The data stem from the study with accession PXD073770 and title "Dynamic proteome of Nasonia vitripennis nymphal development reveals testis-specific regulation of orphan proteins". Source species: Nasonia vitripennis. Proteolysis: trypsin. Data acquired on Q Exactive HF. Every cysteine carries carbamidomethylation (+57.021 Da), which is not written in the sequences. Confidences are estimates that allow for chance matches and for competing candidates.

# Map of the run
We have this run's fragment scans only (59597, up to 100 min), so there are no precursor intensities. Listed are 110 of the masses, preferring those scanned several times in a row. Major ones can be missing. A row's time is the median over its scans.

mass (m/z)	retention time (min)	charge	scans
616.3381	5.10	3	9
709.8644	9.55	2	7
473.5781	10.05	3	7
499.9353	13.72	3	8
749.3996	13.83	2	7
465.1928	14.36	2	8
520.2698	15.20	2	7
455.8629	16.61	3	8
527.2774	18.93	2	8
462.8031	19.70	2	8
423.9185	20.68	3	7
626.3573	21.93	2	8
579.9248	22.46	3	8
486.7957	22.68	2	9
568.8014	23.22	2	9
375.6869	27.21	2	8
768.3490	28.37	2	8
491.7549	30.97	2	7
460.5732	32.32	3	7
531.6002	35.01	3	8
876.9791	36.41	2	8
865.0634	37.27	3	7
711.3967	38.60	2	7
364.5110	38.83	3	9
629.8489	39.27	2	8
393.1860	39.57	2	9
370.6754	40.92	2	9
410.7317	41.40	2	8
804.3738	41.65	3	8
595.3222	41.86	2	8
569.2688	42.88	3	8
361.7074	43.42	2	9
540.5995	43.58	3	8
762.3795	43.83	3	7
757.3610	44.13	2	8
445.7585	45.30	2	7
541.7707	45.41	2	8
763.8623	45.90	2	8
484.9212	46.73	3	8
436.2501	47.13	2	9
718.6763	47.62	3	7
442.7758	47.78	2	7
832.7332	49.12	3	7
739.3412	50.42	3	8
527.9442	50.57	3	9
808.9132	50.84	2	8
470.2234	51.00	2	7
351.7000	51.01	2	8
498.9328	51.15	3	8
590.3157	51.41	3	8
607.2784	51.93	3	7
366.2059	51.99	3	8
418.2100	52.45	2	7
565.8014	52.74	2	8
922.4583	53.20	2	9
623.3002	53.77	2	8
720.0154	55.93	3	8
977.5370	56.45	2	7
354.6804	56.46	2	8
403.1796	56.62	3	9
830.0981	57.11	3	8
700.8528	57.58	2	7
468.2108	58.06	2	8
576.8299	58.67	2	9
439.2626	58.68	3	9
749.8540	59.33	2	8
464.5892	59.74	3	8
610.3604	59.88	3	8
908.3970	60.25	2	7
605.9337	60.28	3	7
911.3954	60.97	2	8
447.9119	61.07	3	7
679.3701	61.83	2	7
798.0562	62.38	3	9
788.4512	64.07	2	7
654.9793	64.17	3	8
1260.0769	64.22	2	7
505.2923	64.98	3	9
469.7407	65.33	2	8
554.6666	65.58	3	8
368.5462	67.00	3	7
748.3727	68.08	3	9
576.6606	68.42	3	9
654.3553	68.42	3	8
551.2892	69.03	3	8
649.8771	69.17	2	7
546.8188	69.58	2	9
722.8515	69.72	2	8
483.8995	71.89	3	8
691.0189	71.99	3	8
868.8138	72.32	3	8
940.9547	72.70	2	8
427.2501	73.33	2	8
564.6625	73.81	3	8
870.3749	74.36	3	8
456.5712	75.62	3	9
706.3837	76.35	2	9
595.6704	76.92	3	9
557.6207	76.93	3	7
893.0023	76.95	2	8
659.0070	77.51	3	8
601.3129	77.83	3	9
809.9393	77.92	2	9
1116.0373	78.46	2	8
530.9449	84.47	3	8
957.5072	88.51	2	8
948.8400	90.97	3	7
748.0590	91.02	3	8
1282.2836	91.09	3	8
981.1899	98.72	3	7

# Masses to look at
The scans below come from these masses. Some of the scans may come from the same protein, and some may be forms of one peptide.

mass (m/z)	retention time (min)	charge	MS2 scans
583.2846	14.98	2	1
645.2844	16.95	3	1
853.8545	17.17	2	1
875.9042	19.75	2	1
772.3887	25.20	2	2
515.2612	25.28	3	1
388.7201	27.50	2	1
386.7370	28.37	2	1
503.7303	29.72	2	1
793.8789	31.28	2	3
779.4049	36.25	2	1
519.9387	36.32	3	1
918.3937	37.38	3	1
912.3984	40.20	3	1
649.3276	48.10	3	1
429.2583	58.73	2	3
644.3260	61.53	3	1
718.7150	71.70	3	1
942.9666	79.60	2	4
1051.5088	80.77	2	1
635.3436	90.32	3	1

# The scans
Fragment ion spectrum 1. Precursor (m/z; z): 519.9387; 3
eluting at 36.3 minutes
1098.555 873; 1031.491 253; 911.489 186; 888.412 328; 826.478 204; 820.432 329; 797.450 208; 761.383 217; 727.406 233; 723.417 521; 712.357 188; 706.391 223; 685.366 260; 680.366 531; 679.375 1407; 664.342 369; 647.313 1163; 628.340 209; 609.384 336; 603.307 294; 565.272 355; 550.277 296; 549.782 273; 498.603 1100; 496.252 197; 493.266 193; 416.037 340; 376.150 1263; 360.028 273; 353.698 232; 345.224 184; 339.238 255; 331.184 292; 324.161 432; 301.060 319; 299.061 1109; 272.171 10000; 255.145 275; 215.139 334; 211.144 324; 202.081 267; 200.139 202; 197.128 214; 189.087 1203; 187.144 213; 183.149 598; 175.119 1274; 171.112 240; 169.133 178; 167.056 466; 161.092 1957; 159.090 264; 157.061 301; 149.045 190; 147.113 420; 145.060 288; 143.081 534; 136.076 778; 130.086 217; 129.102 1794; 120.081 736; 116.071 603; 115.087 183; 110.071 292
Peak labels: 272.171 is y2, 161.092 is a2, 175.119 is y1, 376.150 is internal PYD, 189.087 is b2, 647.313 is y5, 136.076 is imm. Y, 183.149 is internal PL-CO, 324.161 is y5(2+), 211.144 is internal PL, 255.145 is y2-NH3, 685.366 is y12(2+), 339.238 is internal PLK, 1031.491 is y9, 797.450 is b8, 911.489 is b9
Candidate: TSPLKGVNNPYDPR - 90%
Protein: K Homology domain-containing protein (A0A7M7QJJ6)

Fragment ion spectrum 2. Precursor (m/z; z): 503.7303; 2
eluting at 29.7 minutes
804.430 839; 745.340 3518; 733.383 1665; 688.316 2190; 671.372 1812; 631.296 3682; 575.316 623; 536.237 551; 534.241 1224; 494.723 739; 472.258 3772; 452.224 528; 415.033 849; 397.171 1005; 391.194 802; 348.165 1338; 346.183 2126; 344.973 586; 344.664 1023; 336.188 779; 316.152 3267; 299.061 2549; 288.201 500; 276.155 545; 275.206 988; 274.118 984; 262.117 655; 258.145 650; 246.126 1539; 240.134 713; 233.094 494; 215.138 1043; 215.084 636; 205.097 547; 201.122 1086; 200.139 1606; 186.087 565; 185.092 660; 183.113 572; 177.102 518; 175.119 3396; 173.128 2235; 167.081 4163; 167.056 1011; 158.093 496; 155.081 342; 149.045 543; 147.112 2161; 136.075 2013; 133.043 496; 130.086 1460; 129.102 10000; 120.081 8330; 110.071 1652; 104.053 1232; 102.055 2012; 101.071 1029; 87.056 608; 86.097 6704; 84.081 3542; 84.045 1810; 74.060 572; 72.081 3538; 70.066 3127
Peak labels: 120.081 is imm. F, 631.296 is y7, 745.340 is y9, 175.119 is y1, 316.152 is y7(2+), 70.066 is imm. P, 688.316 is y8, 346.183 is y4, 104.053 is imm. M, 534.241 is y6, 344.664 is y8(2+), 494.723 is precursor-H2O(2+), 262.117 is b3, 87.056 is a2, 158.093 is y1-NH3
Candidate: GGFGGPGMGGGR - 99%
Protein: K Homology domain-containing protein (A0A7M7QJJ6)

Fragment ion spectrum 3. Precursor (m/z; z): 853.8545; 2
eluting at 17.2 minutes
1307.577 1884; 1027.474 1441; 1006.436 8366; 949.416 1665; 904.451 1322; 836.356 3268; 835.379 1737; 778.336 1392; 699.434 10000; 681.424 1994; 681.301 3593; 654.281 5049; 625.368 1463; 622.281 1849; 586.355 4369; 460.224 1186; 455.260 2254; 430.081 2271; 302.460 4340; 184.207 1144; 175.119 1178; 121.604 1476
Peak labels: 1006.436 is y12, 654.281 is y15(2+), 1307.577 is y15, 622.281 is y15-CH4SO(2+), 835.379 is y9, 949.416 is y11, 460.224 is y4, 175.119 is y1
Candidate: GGNGGGPGM(+15.99)GGGGGGGFNGNR - 90%
Protein: K Homology domain-containing protein (A0A7M7QJJ6)

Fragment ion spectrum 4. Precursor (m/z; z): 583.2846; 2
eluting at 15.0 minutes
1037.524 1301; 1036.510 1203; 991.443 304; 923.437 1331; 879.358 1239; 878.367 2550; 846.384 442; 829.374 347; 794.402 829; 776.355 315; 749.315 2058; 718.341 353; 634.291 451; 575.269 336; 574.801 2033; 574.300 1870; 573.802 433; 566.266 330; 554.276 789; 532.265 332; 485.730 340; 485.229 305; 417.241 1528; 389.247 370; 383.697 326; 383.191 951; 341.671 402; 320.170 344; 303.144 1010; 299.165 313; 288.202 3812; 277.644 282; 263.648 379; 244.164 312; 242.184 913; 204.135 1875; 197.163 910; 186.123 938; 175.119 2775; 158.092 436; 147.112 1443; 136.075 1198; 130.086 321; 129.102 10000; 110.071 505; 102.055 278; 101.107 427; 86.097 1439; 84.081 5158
Peak labels: 288.202 is y2, 175.119 is y1, 878.367 is b7, 749.315 is b6, 417.241 is y3, 86.097 is imm. L/I, 136.075 is imm. Y, 303.144 is b2-NH3, 634.291 is b5, 846.384 is y7, 158.092 is y1-NH3, 718.341 is y6, 829.374 is y7-NH3, 320.170 is b2, 532.265 is y4, 991.443 is b8, 102.055 is imm. E
Candidate: YRQGEDELR - 99%
Protein: K Homology domain-containing protein (A0A7M7QJJ6)

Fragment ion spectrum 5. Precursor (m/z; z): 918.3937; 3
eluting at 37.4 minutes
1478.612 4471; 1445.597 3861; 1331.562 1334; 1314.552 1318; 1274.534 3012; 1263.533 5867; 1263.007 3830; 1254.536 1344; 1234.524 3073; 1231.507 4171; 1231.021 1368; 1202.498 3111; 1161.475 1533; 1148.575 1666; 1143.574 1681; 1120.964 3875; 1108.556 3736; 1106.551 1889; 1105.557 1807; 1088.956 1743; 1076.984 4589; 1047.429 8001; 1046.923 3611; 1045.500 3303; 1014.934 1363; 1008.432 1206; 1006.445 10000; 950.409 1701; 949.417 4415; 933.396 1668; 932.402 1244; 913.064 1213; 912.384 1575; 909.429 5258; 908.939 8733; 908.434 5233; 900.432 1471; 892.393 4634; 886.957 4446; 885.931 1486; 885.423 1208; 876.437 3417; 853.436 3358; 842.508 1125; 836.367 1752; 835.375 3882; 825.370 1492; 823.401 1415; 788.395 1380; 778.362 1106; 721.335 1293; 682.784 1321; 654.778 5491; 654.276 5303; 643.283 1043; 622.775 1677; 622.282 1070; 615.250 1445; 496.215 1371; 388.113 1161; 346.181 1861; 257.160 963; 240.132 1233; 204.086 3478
Peak labels: 1006.445 is y12, 1047.429 is y25(2+) M+1, 654.778 is y15(2+) M+1, 654.276 is y15(2+), 892.393 is y10, 1478.612 is y18, 949.417 is y11, 835.375 is y9, 1445.597 is b18, 1263.007 is y30(2+), 1046.923 is y25(2+), 1202.498 is y29-CH4SO(2+), 1234.524 is y29(2+), 1274.534 is b15, 346.181 is y3, 950.409 is b24-H2O(2+), 912.384 is precursor-NH3(3+), 496.215 is b7-NH3, 1231.021 is y30-CH4SO(2+), 1014.934 is y25-CH4SO(2+), 1331.562 is b16, 682.784 is y16(2+), 1314.552 is b16-NH3, 721.335 is y7, 932.402 is y22(2+), 778.362 is y8, 622.282 is y15-CH4SO(2+), 643.283 is b8-NH3
Candidate: GGIGGGNFGGDRGGN(+0.98)GGGPGM(+15.99)GGGGGGGFNGNR picked at isotope +1 - 90%
Protein: K Homology domain-containing protein (A0A7M7QJJ6)

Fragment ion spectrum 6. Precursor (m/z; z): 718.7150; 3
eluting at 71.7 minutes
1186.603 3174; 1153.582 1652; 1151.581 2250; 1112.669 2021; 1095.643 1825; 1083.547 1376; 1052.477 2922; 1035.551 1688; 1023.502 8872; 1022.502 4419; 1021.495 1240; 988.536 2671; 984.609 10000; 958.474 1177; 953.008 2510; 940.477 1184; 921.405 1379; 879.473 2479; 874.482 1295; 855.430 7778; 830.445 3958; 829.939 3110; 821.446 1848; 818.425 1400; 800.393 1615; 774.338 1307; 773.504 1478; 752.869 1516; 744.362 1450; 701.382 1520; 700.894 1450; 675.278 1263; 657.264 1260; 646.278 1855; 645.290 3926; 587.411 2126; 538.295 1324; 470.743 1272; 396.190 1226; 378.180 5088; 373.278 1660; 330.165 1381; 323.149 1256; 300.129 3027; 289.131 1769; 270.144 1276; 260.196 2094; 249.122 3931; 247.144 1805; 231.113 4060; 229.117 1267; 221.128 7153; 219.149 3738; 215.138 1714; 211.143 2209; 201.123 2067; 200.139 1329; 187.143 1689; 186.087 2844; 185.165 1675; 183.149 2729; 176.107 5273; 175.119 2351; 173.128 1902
Peak labels: 984.609 is y9, 221.128 is a2, 378.180 is b3-H2O, 231.113 is b2-H2O, 830.445 is y14(2+) M+1, 249.122 is b2, 829.939 is y14(2+), 953.008 is y16(2+), 879.473 is y15(2+), 587.411 is y5, 260.196 is y2, 1112.669 is y10, 1095.643 is y10-NH3, 187.143 is y3(2+), 373.278 is y3, 773.504 is y7, 700.894 is y12(2+), 396.190 is b3
Candidate: FTFVEECKQPNSVTILLK picked at isotope +1 - 90%
Protein: T-complex protein 1 subunit zeta (100116924, A0A7M7G7V0)

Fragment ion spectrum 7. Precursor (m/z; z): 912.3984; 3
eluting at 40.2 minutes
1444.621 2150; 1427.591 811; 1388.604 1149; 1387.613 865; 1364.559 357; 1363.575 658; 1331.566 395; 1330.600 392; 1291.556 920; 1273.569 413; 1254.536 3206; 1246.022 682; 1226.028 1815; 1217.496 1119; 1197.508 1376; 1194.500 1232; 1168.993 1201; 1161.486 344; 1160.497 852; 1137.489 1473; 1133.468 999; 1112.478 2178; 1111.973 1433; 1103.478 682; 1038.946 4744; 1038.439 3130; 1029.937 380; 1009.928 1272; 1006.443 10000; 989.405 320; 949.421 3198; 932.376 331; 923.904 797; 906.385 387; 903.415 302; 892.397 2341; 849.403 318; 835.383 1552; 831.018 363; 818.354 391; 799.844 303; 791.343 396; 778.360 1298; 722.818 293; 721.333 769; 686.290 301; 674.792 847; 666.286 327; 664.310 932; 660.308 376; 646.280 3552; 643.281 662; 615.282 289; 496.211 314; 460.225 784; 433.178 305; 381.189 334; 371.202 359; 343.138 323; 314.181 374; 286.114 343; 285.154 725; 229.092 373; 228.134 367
Compared with scan 3, this peptide measures about 1028.48 Da heavier. Shared peaks include scan 3's y4, y9, y11 and y12.
Peak labels: 1006.443 is y12, 1038.946 is y25(2+) M+1, 646.280 is y15(2+), 1254.536 is y30(2+), 949.421 is y11, 1038.439 is y25(2+), 892.397 is y10, 1112.478 is y26(2+) M+1, 1444.621 is b18, 1226.028 is y29(2+), 835.383 is y9, 1137.489 is y13, 1111.973 is y26(2+), 1197.508 is y28(2+), 778.360 is y8, 1009.928 is y24(2+), 1194.500 is y14, 1168.993 is y27(2+), 1388.604 is b17 M+1, 1217.496 is y29-NH3(2+), 664.310 is y6, 1291.556 is y15, 1387.613 is b17, 1160.497 is y27-NH3(2+), 674.792 is y16(2+), 1427.591 is b18-NH3, 923.904 is y22(2+), 460.225 is y4, 721.333 is y7, 285.154 is b4, 1103.478 is y26-NH3(2+), 1246.022 is y30-NH3(2+), 643.281 is b8-NH3, 1273.569 is b15, 791.343 is b20-NH3(2+), 1331.566 is y16-NH3, 1330.600 is b16, 818.354 is y9-NH3, 906.385 is precursor-H2O(3+), 1029.937 is y25-NH3(2+), 660.308 is b8, 229.092 is internal GGN, 228.134 is b3, 286.114 is internal NGN, 381.189 is b6-H2O, 666.286 is y16-NH3(2+), 989.405 is y12-NH3, 496.211 is b7-NH3, 433.178 is internal FNGN, 799.844 is b20(2+), 722.818 is b18(2+)
Candidate: GGIGGGNFGGDRGGNGGGPGMGGGGGGGFNGNR - 99%
Protein: K Homology domain-containing protein (A0A7M7QJJ6)

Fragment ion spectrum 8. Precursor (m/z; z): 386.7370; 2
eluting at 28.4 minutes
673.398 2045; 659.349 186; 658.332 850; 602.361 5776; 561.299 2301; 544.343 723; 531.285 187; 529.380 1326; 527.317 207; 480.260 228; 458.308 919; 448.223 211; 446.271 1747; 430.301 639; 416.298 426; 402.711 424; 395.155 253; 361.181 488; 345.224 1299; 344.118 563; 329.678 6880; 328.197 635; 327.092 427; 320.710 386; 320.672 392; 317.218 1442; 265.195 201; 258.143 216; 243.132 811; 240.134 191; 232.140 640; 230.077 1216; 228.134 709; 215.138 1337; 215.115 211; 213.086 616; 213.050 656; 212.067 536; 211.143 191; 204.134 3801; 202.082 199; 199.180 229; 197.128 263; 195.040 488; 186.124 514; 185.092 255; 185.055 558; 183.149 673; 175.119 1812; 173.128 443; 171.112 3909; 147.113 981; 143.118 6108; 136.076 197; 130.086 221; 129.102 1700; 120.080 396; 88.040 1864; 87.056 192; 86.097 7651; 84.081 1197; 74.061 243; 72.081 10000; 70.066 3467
Peak labels: 72.081 is imm. V, 86.097 is imm. L/I, 143.118 is a2, 602.361 is y6, 171.112 is b2, 673.398 is y7, 175.119 is y1, 345.224 is y3, 458.308 is y4, 228.134 is b3, 232.140 is y2, 328.197 is y3-NH3, 258.143 is internal GSI, 215.115 is y2-NH3, 240.134 is internal GSI-H2O
Candidate: VAGSIIGR - 99%
Protein: K Homology domain-containing protein (A0A7M7QJJ6)
Probable second peptide in the scan: DNNLLGK/2 at m/z 387.21, with 147.113 is y1, 204.134 is y2, 230.077 is b2, 317.218 is y3, 344.118 is b3, 430.301 is y4, 544.343 is y5

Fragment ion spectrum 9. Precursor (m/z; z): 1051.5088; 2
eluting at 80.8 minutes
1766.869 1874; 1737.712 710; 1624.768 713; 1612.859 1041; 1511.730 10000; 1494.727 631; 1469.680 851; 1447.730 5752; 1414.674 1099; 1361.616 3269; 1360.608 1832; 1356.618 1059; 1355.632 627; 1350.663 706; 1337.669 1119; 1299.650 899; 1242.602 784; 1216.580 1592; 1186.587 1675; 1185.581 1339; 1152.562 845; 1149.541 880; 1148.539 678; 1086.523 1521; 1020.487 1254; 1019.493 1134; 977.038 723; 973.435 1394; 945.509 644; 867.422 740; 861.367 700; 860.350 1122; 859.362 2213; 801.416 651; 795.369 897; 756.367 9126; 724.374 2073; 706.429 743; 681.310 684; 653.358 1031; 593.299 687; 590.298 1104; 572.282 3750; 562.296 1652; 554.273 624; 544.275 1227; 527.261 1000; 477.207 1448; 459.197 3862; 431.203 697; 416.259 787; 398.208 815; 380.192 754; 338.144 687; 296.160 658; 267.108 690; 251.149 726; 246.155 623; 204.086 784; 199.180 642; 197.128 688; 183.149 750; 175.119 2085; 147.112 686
Peak labels: 1511.730 is y14, 756.367 is y14(2+), 1447.730 is y14-CH4SO, 459.197 is b6-H2O, 572.282 is b7-H2O, 859.362 is y8, 175.119 is y1, 724.374 is y14-CH4SO(2+), 562.296 is a7, 1216.580 is y11, 477.207 is b6, 590.298 is b7, 1414.674 is y13, 795.369 is y8-CH4SO, 867.422 is b10-H2O, 296.160 is internal PPT
Candidate: GGGGTFIPPTPFLPGGPDM(+15.99)NR picked at isotope +1 - 75% / GGGGTFIPPTPFLP(+15.99)GGPDMNR picked at isotope +1 - 15%
Protein: K Homology domain-containing protein (A0A7M7QJJ6)

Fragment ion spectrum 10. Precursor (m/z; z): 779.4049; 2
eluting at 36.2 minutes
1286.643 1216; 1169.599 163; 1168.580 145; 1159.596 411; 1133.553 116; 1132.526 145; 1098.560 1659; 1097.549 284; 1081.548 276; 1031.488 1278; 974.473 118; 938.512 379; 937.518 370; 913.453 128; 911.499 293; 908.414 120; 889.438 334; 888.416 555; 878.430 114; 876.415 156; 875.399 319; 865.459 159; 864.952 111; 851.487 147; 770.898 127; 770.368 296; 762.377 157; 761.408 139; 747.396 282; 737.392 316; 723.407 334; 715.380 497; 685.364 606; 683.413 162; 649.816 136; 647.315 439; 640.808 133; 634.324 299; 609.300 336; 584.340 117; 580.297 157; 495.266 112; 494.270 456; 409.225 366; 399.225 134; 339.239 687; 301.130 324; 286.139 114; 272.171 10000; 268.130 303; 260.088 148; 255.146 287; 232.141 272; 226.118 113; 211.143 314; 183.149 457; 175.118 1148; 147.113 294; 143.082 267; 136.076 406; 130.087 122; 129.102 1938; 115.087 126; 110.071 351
The same neutral mass as scan 1, at another charge and at about the same time. Recurring here: scan 1's b9, y1, y2, y5, y9 and y12(2+).
Peak labels: 272.171 is y2, 1031.488 is y9, 1286.643 is b12, 175.118 is y1, 339.239 is internal PLK, 685.364 is y12(2+), 183.149 is internal PL-CO, 647.315 is y5, 1159.596 is y10, 136.076 is imm. Y, 875.399 is y7, 211.143 is internal PL, 268.130 is b3-H2O, 911.499 is b9, 255.146 is y2-NH3, 683.413 is b7, 580.297 is y10(2+), 399.225 is b4, 770.898 is precursor-NH3(2+), 974.473 is y8, 584.340 is b6, 286.139 is b3
Candidate: TSPLKGVNNPYDPR - 99%
Protein: K Homology domain-containing protein (A0A7M7QJJ6)

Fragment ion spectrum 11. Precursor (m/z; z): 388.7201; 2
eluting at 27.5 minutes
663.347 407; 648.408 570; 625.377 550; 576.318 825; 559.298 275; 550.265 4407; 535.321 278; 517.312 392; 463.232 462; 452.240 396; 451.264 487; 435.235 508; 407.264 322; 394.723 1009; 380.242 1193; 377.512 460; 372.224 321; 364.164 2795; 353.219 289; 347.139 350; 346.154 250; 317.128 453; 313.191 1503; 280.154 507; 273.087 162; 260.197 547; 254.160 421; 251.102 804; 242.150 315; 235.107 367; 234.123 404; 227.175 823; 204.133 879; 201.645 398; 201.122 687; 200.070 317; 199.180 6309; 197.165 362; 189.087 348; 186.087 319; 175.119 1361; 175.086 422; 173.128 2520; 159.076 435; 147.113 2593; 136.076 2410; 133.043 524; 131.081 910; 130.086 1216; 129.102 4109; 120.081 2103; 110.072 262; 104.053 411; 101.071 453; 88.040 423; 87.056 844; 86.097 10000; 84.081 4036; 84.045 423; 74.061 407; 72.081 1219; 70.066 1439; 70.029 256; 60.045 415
Peak labels: 86.097 is imm. L/I, 199.180 is a2, 550.265 is y5, 129.102 is y1-H2O, 84.081 is imm. K-NH3, 364.164 is y3, 147.113 is y1, 173.128 is internal IS-CO, 72.081 is imm. V, 130.086 is y1-NH3, 204.133 is y2, 227.175 is b2, 201.122 is internal IS, 133.043 is imm. C(cam), 463.232 is y4, 317.128 is internal VCG, 60.045 is imm. S, 663.347 is y6, 347.139 is y3-NH3, 346.154 is y3-H2O
Candidate: LISVCGK - 99%
Protein: K Homology domain-containing protein (A0A7M7QJJ6)

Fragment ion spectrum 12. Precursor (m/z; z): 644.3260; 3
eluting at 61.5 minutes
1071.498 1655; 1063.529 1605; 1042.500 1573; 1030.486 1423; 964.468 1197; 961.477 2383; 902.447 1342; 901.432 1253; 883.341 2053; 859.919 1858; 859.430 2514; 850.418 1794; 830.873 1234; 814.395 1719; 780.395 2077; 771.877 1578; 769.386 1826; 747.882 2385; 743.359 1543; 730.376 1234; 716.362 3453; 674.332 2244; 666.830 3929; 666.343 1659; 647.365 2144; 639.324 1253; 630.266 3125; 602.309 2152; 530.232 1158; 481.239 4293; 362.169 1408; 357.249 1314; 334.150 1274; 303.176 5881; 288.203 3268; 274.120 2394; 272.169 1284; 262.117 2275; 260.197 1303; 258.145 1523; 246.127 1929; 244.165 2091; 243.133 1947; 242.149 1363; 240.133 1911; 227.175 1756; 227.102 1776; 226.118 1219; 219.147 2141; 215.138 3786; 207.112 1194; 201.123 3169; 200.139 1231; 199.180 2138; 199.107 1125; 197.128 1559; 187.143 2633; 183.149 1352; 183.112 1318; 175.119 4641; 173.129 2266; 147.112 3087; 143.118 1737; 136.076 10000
Peak labels: 175.119 is y1, 215.138 is a2, 288.203 is y2, 780.395 is y14(2+), 243.133 is b2, 771.877 is y14-NH3(2+)
Candidate: LEEN(+0.98)GVKNGNDIMIDLR - 20% / LEENGVKN(+0.98)GNDIMIDLR - 20% / LEENGVKNGN(+0.98)DIMIDLR - 5%
Protein: K Homology domain-containing protein (A0A7M7QJJ6), if the peptide is right

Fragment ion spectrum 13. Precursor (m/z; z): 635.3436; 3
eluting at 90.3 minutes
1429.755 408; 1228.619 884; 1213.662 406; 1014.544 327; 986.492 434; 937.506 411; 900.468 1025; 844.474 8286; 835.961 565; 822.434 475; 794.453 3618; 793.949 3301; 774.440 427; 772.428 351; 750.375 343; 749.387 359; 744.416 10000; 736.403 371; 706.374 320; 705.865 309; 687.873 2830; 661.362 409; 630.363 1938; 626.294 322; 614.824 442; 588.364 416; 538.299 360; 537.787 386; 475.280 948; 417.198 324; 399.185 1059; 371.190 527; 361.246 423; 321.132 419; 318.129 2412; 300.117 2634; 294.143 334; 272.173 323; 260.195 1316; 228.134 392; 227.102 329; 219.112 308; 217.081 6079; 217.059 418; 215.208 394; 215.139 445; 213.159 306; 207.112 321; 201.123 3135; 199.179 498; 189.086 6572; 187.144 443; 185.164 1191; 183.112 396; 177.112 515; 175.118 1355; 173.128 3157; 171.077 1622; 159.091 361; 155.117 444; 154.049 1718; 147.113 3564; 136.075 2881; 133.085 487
Peak labels: 744.416 is y12(2+), 844.474 is y14(2+), 189.086 is a2, 217.081 is b2, 794.453 is y13(2+) M+1, 147.113 is y1, 793.949 is y13(2+), 173.128 is internal TV-CO, 201.123 is internal TV, 687.873 is y11(2+), 300.117 is b3-H2O, 318.129 is b3, 630.363 is y10(2+), 260.195 is y2, 185.164 is internal VL-CO, 399.185 is b4-H2O, 475.280 is y4, 835.961 is y14-NH3(2+), 215.139 is internal TI, 187.144 is internal TI-CO, 361.246 is y3, 588.364 is y5, 183.112 is internal TV-H2O, 228.134 is internal IN, 417.198 is b4, 706.374 is b12-H2O(2+), 213.159 is internal VL
Candidate: SETVLDCIRELINTIK - 99%
Protein: K Homology domain-containing protein (A0A7M7QJJ6)

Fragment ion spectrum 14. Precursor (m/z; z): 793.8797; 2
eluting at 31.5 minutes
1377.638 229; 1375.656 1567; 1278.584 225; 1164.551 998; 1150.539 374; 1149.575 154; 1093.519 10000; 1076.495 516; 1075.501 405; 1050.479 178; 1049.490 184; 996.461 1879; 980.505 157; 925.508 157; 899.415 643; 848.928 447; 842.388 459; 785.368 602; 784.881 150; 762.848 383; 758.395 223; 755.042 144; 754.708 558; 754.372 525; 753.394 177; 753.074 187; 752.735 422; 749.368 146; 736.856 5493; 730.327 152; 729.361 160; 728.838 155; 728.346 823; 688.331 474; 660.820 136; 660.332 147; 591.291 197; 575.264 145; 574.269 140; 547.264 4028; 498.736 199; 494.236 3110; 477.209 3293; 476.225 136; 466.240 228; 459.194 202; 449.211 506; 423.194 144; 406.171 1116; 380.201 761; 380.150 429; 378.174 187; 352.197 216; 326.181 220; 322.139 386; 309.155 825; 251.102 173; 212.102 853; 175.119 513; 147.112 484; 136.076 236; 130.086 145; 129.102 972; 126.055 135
Peak labels: 1093.519 is y12, 736.856 is y16(2+), 547.264 is y12(2+), 477.209 is b6-NH3, 494.236 is b6, 996.461 is y11, 1375.656 is y15, 406.171 is b5-NH3, 1164.551 is y13, 212.102 is b3, 309.155 is b4, 728.346 is y7, 899.415 is y10, 785.368 is y8, 1076.495 is y12-NH3, 175.119 is y1, 688.331 is b8, 842.388 is y9, 1150.539 is b15-NH3, 466.240 is a6, 1278.584 is y14, 498.736 is y11(2+), 591.291 is b7, 784.881 is precursor-H2O(2+), 423.194 is b5, 574.269 is y5, 476.225 is b6-H2O
Candidate: GGPPNAPPGGGPGGPMNR - 99%
Protein: K Homology domain-containing protein (A0A7M7QJJ6)

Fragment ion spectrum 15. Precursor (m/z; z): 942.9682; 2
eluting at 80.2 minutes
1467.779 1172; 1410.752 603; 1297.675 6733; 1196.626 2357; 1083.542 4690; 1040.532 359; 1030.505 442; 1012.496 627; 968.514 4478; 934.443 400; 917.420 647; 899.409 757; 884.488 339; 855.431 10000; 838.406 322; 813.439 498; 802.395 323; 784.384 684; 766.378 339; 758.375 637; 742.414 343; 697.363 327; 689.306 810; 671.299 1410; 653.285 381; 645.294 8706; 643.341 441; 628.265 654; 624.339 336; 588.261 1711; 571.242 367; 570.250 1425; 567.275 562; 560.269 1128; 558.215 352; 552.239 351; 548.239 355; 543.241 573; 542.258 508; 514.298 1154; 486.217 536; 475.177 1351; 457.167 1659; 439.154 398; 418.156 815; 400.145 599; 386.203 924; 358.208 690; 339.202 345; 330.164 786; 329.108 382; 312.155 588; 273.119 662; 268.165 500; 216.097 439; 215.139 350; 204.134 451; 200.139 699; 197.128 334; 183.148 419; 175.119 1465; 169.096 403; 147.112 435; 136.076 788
Peak labels: 855.431 is y8, 645.294 is y6, 1297.675 is y12, 1083.542 is y10, 968.514 is y9, 1196.626 is y11, 588.261 is b7, 457.167 is b6-H2O, 175.119 is y1, 570.250 is b7-H2O, 671.299 is b8-H2O, 475.177 is b6, 1467.779 is y14, 560.269 is a7, 418.156 is b5, 689.306 is b8, 330.164 is internal TID, 899.409 is b10-H2O, 784.384 is b9-H2O, 273.119 is y2-NH3, 628.265 is y6-NH3, 917.420 is b10, 758.375 is y7, 1012.496 is b11-H2O, 1410.752 is y13, 400.145 is b5-H2O, 312.155 is internal TID-H2O, 268.165 is internal LPG, 1030.505 is b11, 216.097 is internal SGA, 329.108 is b4-H2O, 548.239 is y5, 215.139 is internal IT, 197.128 is internal IT-H2O, 697.363 is y13-NH3(2+), 802.395 is b9, 838.406 is y8-NH3
Candidate: SDSGAGITIDLPLPGSNDR - 99%
Protein: K Homology domain-containing protein (A0A7M7QJJ6)

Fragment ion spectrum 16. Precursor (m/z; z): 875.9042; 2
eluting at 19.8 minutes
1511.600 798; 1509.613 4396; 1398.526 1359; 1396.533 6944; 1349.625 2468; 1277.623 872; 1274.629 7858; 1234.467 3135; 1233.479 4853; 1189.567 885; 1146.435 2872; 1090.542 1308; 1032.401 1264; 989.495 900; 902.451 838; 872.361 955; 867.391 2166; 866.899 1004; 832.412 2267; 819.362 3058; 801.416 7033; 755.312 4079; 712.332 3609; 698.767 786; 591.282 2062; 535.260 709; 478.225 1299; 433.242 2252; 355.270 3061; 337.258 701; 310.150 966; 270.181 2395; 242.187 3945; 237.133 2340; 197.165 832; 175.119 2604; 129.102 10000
Peak labels: 1396.533 is y11, 1233.479 is y10, 1509.613 is y12, 755.312 is y12(2+), 242.187 is b2, 712.332 is y6, 355.270 is b3, 819.362 is y13(2+), 1146.435 is y9, 175.119 is y1, 867.391 is precursor-NH3(2+), 478.225 is y4, 1032.401 is y8, 866.899 is precursor-H2O(2+), 872.361 is y7, 698.767 is y11(2+), 337.258 is b3-H2O
Candidate: IKIYSNCCPHSTDR - 99%
Protein: K Homology domain-containing protein (A0A7M7QJJ6)
Probable second peptide in the scan: KAASSTSAQSSSQQPSTSTPIGGNTSR/3 at m/z 875.09, with 591.282 is y6, 801.416 is y8, 832.412 is b9, 989.495 is y10, 1090.542 is y11, 1274.629 is y13, 1349.625 is b14

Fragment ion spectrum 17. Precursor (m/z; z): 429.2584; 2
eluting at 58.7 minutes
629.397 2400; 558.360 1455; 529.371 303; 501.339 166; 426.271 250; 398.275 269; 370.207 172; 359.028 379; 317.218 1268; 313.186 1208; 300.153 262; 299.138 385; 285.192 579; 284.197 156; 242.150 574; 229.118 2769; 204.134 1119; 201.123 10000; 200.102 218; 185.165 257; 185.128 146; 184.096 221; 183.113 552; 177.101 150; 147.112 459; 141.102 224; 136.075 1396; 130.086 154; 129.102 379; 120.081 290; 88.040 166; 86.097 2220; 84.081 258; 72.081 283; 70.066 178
Peak labels: 201.123 is a2, 229.118 is b2, 629.397 is y7, 86.097 is imm. L/I, 558.360 is y6, 317.218 is y3, 313.186 is internal LAGA, 204.134 is y2, 242.150 is internal LAG, 147.112 is y1, 129.102 is y1-H2O, 300.153 is b3, 84.081 is imm. K-NH3, 200.102 is internal AGA, 88.040 is a1, 501.339 is y5, 284.197 is internal IIG, 130.086 is y1-NH3, 185.128 is internal LA
Candidate: DLAGAIIGK - 99%
Protein: K Homology domain-containing protein (A0A7M7QJJ6)

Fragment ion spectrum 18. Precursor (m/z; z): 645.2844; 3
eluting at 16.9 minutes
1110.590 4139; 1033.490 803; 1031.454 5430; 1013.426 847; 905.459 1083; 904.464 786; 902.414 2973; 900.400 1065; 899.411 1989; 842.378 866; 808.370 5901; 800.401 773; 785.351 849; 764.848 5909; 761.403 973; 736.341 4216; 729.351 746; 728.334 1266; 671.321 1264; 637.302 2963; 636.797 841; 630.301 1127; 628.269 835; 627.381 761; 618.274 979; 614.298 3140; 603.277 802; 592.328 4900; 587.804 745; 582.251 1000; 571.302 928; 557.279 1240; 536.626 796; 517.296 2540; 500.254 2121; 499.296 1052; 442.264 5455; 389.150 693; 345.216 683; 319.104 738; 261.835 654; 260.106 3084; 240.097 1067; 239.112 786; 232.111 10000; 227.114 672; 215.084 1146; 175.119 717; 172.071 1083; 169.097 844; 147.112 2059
Peak labels: 764.848 is y18(2+), 808.370 is y19(2+), 736.341 is y17(2+), 614.298 is y7, 500.254 is y5, 899.411 is y12, 728.334 is y9, 671.321 is y8, 557.279 is y6, 630.301 is y15(2+), 172.071 is b3, 842.378 is y11, 785.351 is y10, 319.104 is b4, 175.119 is y1
Candidate: GGGM(+15.99)SGPDRGFGGGGGGGGGNPR - 99%
Protein: K Homology domain-containing protein (A0A7M7QJJ6)
Probable second peptide in the scan: CVESEDEPPTK/2 at m/z 645.78, with 147.112 is y1, 260.106 is b2, 389.150 is b3, 442.264 is y4, 902.414 is y8, 1031.454 is y9

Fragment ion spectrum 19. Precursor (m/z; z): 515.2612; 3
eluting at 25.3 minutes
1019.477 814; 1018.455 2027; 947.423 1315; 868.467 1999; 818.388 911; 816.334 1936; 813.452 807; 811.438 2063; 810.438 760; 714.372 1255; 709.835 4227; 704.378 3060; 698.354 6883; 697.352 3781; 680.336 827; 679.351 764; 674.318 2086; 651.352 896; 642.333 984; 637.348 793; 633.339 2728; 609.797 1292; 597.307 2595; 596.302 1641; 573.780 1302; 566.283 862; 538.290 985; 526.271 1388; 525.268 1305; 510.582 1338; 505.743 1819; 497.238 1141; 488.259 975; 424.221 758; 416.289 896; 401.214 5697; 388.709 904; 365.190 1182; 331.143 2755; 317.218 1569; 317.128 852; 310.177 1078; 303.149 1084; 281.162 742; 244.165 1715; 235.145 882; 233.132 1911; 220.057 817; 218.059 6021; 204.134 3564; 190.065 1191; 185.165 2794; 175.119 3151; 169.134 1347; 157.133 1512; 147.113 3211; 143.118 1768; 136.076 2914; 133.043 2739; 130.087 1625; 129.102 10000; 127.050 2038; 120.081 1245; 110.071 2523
Peak labels: 129.102 is y1-H2O, 204.134 is y2, 147.113 is y1, 704.378 is y7, 133.043 is imm. C(cam), 633.339 is y6, 110.071 is imm. H, 233.132 is a2, 130.087 is y1-NH3, 317.218 is y3, 642.333 is y12(2+), 416.289 is y4
Candidate: M(+15.99)LVHQSQAGCVIGK - 99%
Protein: K Homology domain-containing protein (A0A7M7QJJ6)

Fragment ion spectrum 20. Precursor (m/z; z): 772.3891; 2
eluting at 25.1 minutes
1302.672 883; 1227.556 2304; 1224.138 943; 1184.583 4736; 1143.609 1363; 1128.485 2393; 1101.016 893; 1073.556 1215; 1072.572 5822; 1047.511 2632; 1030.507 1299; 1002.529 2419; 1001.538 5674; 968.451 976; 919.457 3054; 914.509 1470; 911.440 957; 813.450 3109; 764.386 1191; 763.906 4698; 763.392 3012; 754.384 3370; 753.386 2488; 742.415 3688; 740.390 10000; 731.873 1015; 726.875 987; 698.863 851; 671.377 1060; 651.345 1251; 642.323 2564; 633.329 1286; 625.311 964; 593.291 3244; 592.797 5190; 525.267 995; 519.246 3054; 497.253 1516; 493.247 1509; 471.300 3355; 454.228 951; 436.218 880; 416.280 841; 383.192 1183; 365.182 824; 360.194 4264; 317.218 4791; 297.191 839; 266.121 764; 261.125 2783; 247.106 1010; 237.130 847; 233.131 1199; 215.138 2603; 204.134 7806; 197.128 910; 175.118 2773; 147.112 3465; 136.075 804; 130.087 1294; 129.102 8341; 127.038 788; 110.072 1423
Same neutral mass as scan 19, at another charge and at about the same time. The peaks in common include scan 19's y1, y2, y3, y4, y6 and y12(2+).
Peak labels: 740.390 is precursor-CH4SO(2+), 129.102 is y1-H2O, 204.134 is y2, 592.797 is y11(2+), 317.218 is y3, 1184.583 is y11, 360.194 is b3, 147.112 is y1, 919.457 is y9, 763.392 is precursor-H2O(2+), 261.125 is b2, 1047.511 is y10, 642.323 is y12(2+), 1128.485 is b10, 1227.556 is b11, 497.253 is b4, 110.072 is imm. H, 1030.507 is y10-NH3, 130.087 is y1-NH3, 633.329 is y6, 233.131 is a2, 968.451 is b9, 625.311 is b5, 911.440 is b8, 197.128 is b2-CH4SO, 698.863 is y13(2+), 416.280 is y4, 266.121 is internal HQ
Candidate: M(+15.99)LVHQSQAGCVIGK - 99%
Protein: K Homology domain-containing protein (A0A7M7QJJ6)

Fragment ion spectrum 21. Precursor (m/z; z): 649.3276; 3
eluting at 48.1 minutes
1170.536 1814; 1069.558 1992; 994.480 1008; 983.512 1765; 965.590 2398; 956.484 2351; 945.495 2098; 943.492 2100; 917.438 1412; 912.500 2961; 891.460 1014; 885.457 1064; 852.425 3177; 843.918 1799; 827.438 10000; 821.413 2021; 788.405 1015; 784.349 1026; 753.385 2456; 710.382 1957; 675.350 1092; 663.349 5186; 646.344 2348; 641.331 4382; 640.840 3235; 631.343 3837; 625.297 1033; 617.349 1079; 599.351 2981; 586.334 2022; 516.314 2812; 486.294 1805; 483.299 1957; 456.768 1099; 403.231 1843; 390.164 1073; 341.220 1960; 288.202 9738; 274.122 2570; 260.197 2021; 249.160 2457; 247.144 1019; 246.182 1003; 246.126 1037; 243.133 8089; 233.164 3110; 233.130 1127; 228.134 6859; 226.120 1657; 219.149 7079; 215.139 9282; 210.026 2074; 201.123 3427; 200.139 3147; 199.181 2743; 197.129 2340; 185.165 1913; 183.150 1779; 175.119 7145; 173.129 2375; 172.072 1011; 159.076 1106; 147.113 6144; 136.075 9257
Peak labels: 288.202 is y2, 215.139 is a2, 243.133 is b2, 175.119 is y1, 663.349 is y5, 852.425 is y15(2+), 599.351 is y5-CH4SO, 516.314 is y4, 403.231 is y3, 1170.536 is b11, 891.460 is y7
Candidate: LEENGVKNGNDIM(+15.99)IDLR - 99%
Protein: K Homology domain-containing protein (A0A7M7QJJ6)

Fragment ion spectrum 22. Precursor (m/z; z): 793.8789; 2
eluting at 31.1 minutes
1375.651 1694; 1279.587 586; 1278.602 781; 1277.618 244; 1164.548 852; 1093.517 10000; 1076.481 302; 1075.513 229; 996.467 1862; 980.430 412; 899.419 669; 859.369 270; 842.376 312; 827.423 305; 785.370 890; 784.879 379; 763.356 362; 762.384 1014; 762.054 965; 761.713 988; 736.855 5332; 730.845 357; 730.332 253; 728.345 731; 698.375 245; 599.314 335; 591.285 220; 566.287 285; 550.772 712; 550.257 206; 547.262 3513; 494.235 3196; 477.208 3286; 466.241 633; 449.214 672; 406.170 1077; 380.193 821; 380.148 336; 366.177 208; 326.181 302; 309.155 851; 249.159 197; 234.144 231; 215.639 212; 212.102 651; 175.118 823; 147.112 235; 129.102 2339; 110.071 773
The same precursor as scan 14 and at about the same time. Recurring here: that scan's y10, y11, y12, y12(2+), y13, y14, y15 and y16(2+).
Peak labels: 1093.517 is y12, 736.855 is y16(2+), 547.262 is y12(2+), 477.208 is b6-NH3, 494.235 is b6, 996.467 is y11, 1375.651 is y15, 406.170 is b5-NH3, 785.370 is y8, 1164.548 is y13, 309.155 is b4, 175.118 is y1, 380.193 is internal PPNA, 1278.602 is y14, 728.345 is y7, 899.419 is y10, 212.102 is b3, 466.241 is a6, 842.376 is b11-NH3, 1076.481 is y12-NH3, 591.285 is b7, 366.177 is internal GPPN
Candidate: GGPPNAPPGGGPGGPMNR - 99%
Protein: K Homology domain-containing protein (A0A7M7QJJ6)

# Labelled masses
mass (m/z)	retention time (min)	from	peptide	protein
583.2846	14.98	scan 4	YRQGEDELR	K Homology domain-containing protein (A0A7M7QJJ6)
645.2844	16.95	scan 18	GGGM(+15.99)SGPDRGFGGGGGGGGGNPR	K Homology domain-containing protein (A0A7M7QJJ6)
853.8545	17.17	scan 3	GGNGGGPGM(+15.99)GGGGGGGFNGNR	K Homology domain-containing protein (A0A7M7QJJ6)
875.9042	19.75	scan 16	IKIYSNCCPHSTDR	K Homology domain-containing protein (A0A7M7QJJ6)
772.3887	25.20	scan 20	M(+15.99)LVHQSQAGCVIGK	K Homology domain-containing protein (A0A7M7QJJ6)
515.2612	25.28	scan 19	M(+15.99)LVHQSQAGCVIGK	K Homology domain-containing protein (A0A7M7QJJ6)
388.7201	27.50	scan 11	LISVCGK	K Homology domain-containing protein (A0A7M7QJJ6)
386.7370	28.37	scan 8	VAGSIIGR	K Homology domain-containing protein (A0A7M7QJJ6)
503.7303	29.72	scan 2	GGFGGPGMGGGR	K Homology domain-containing protein (A0A7M7QJJ6)
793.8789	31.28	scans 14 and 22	GGPPNAPPGGGPGGPMNR	K Homology domain-containing protein (A0A7M7QJJ6)
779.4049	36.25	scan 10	TSPLKGVNNPYDPR	K Homology domain-containing protein (A0A7M7QJJ6)
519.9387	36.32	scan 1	TSPLKGVNNPYDPR	K Homology domain-containing protein (A0A7M7QJJ6)
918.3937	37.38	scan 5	GGIGGGNFGGDRGGN(+0.98)GGGPGM(+15.99)GGGGGGGFNGNR picked at isotope +1	K Homology domain-containing protein (A0A7M7QJJ6)
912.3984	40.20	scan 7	GGIGGGNFGGDRGGNGGGPGMGGGGGGGFNGNR	K Homology domain-containing protein (A0A7M7QJJ6)
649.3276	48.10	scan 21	LEENGVKNGNDIM(+15.99)IDLR	K Homology domain-containing protein (A0A7M7QJJ6)
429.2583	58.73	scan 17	DLAGAIIGK	K Homology domain-containing protein (A0A7M7QJJ6)
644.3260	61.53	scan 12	LEEN(+0.98)GVKNGNDIMIDLR (only a guess)	K Homology domain-containing protein (A0A7M7QJJ6), if the peptide is right
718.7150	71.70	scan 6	FTFVEECKQPNSVTILLK picked at isotope +1	T-complex protein 1 subunit zeta (A0A7M7G7V0)
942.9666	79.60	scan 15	SDSGAGITIDLPLPGSNDR	K Homology domain-containing protein (A0A7M7QJJ6)
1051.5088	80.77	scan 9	GGGGTFIPPTPFLPGGPDM(+15.99)NR picked at isotope +1 (site uncertain)	K Homology domain-containing protein (A0A7M7QJJ6)
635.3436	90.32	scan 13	SETVLDCIRELINTIK	K Homology domain-containing protein (A0A7M7QJJ6)

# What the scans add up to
- Scans 1, 2, 3, 4, 5, 7, 8, 9, 10, 11, 13, 14, 15, 16, 17, 18, 19, 20, 21 and 22: 16 peptides of K Homology domain-containing protein (A0A7M7QJJ6). These scans cover residues 20-28, 35-42, 90-120, 138-188, 232-249, 257-289, 297-352, 458-466 and 476-494 of its 524 residues. Scan 12 may belong here too.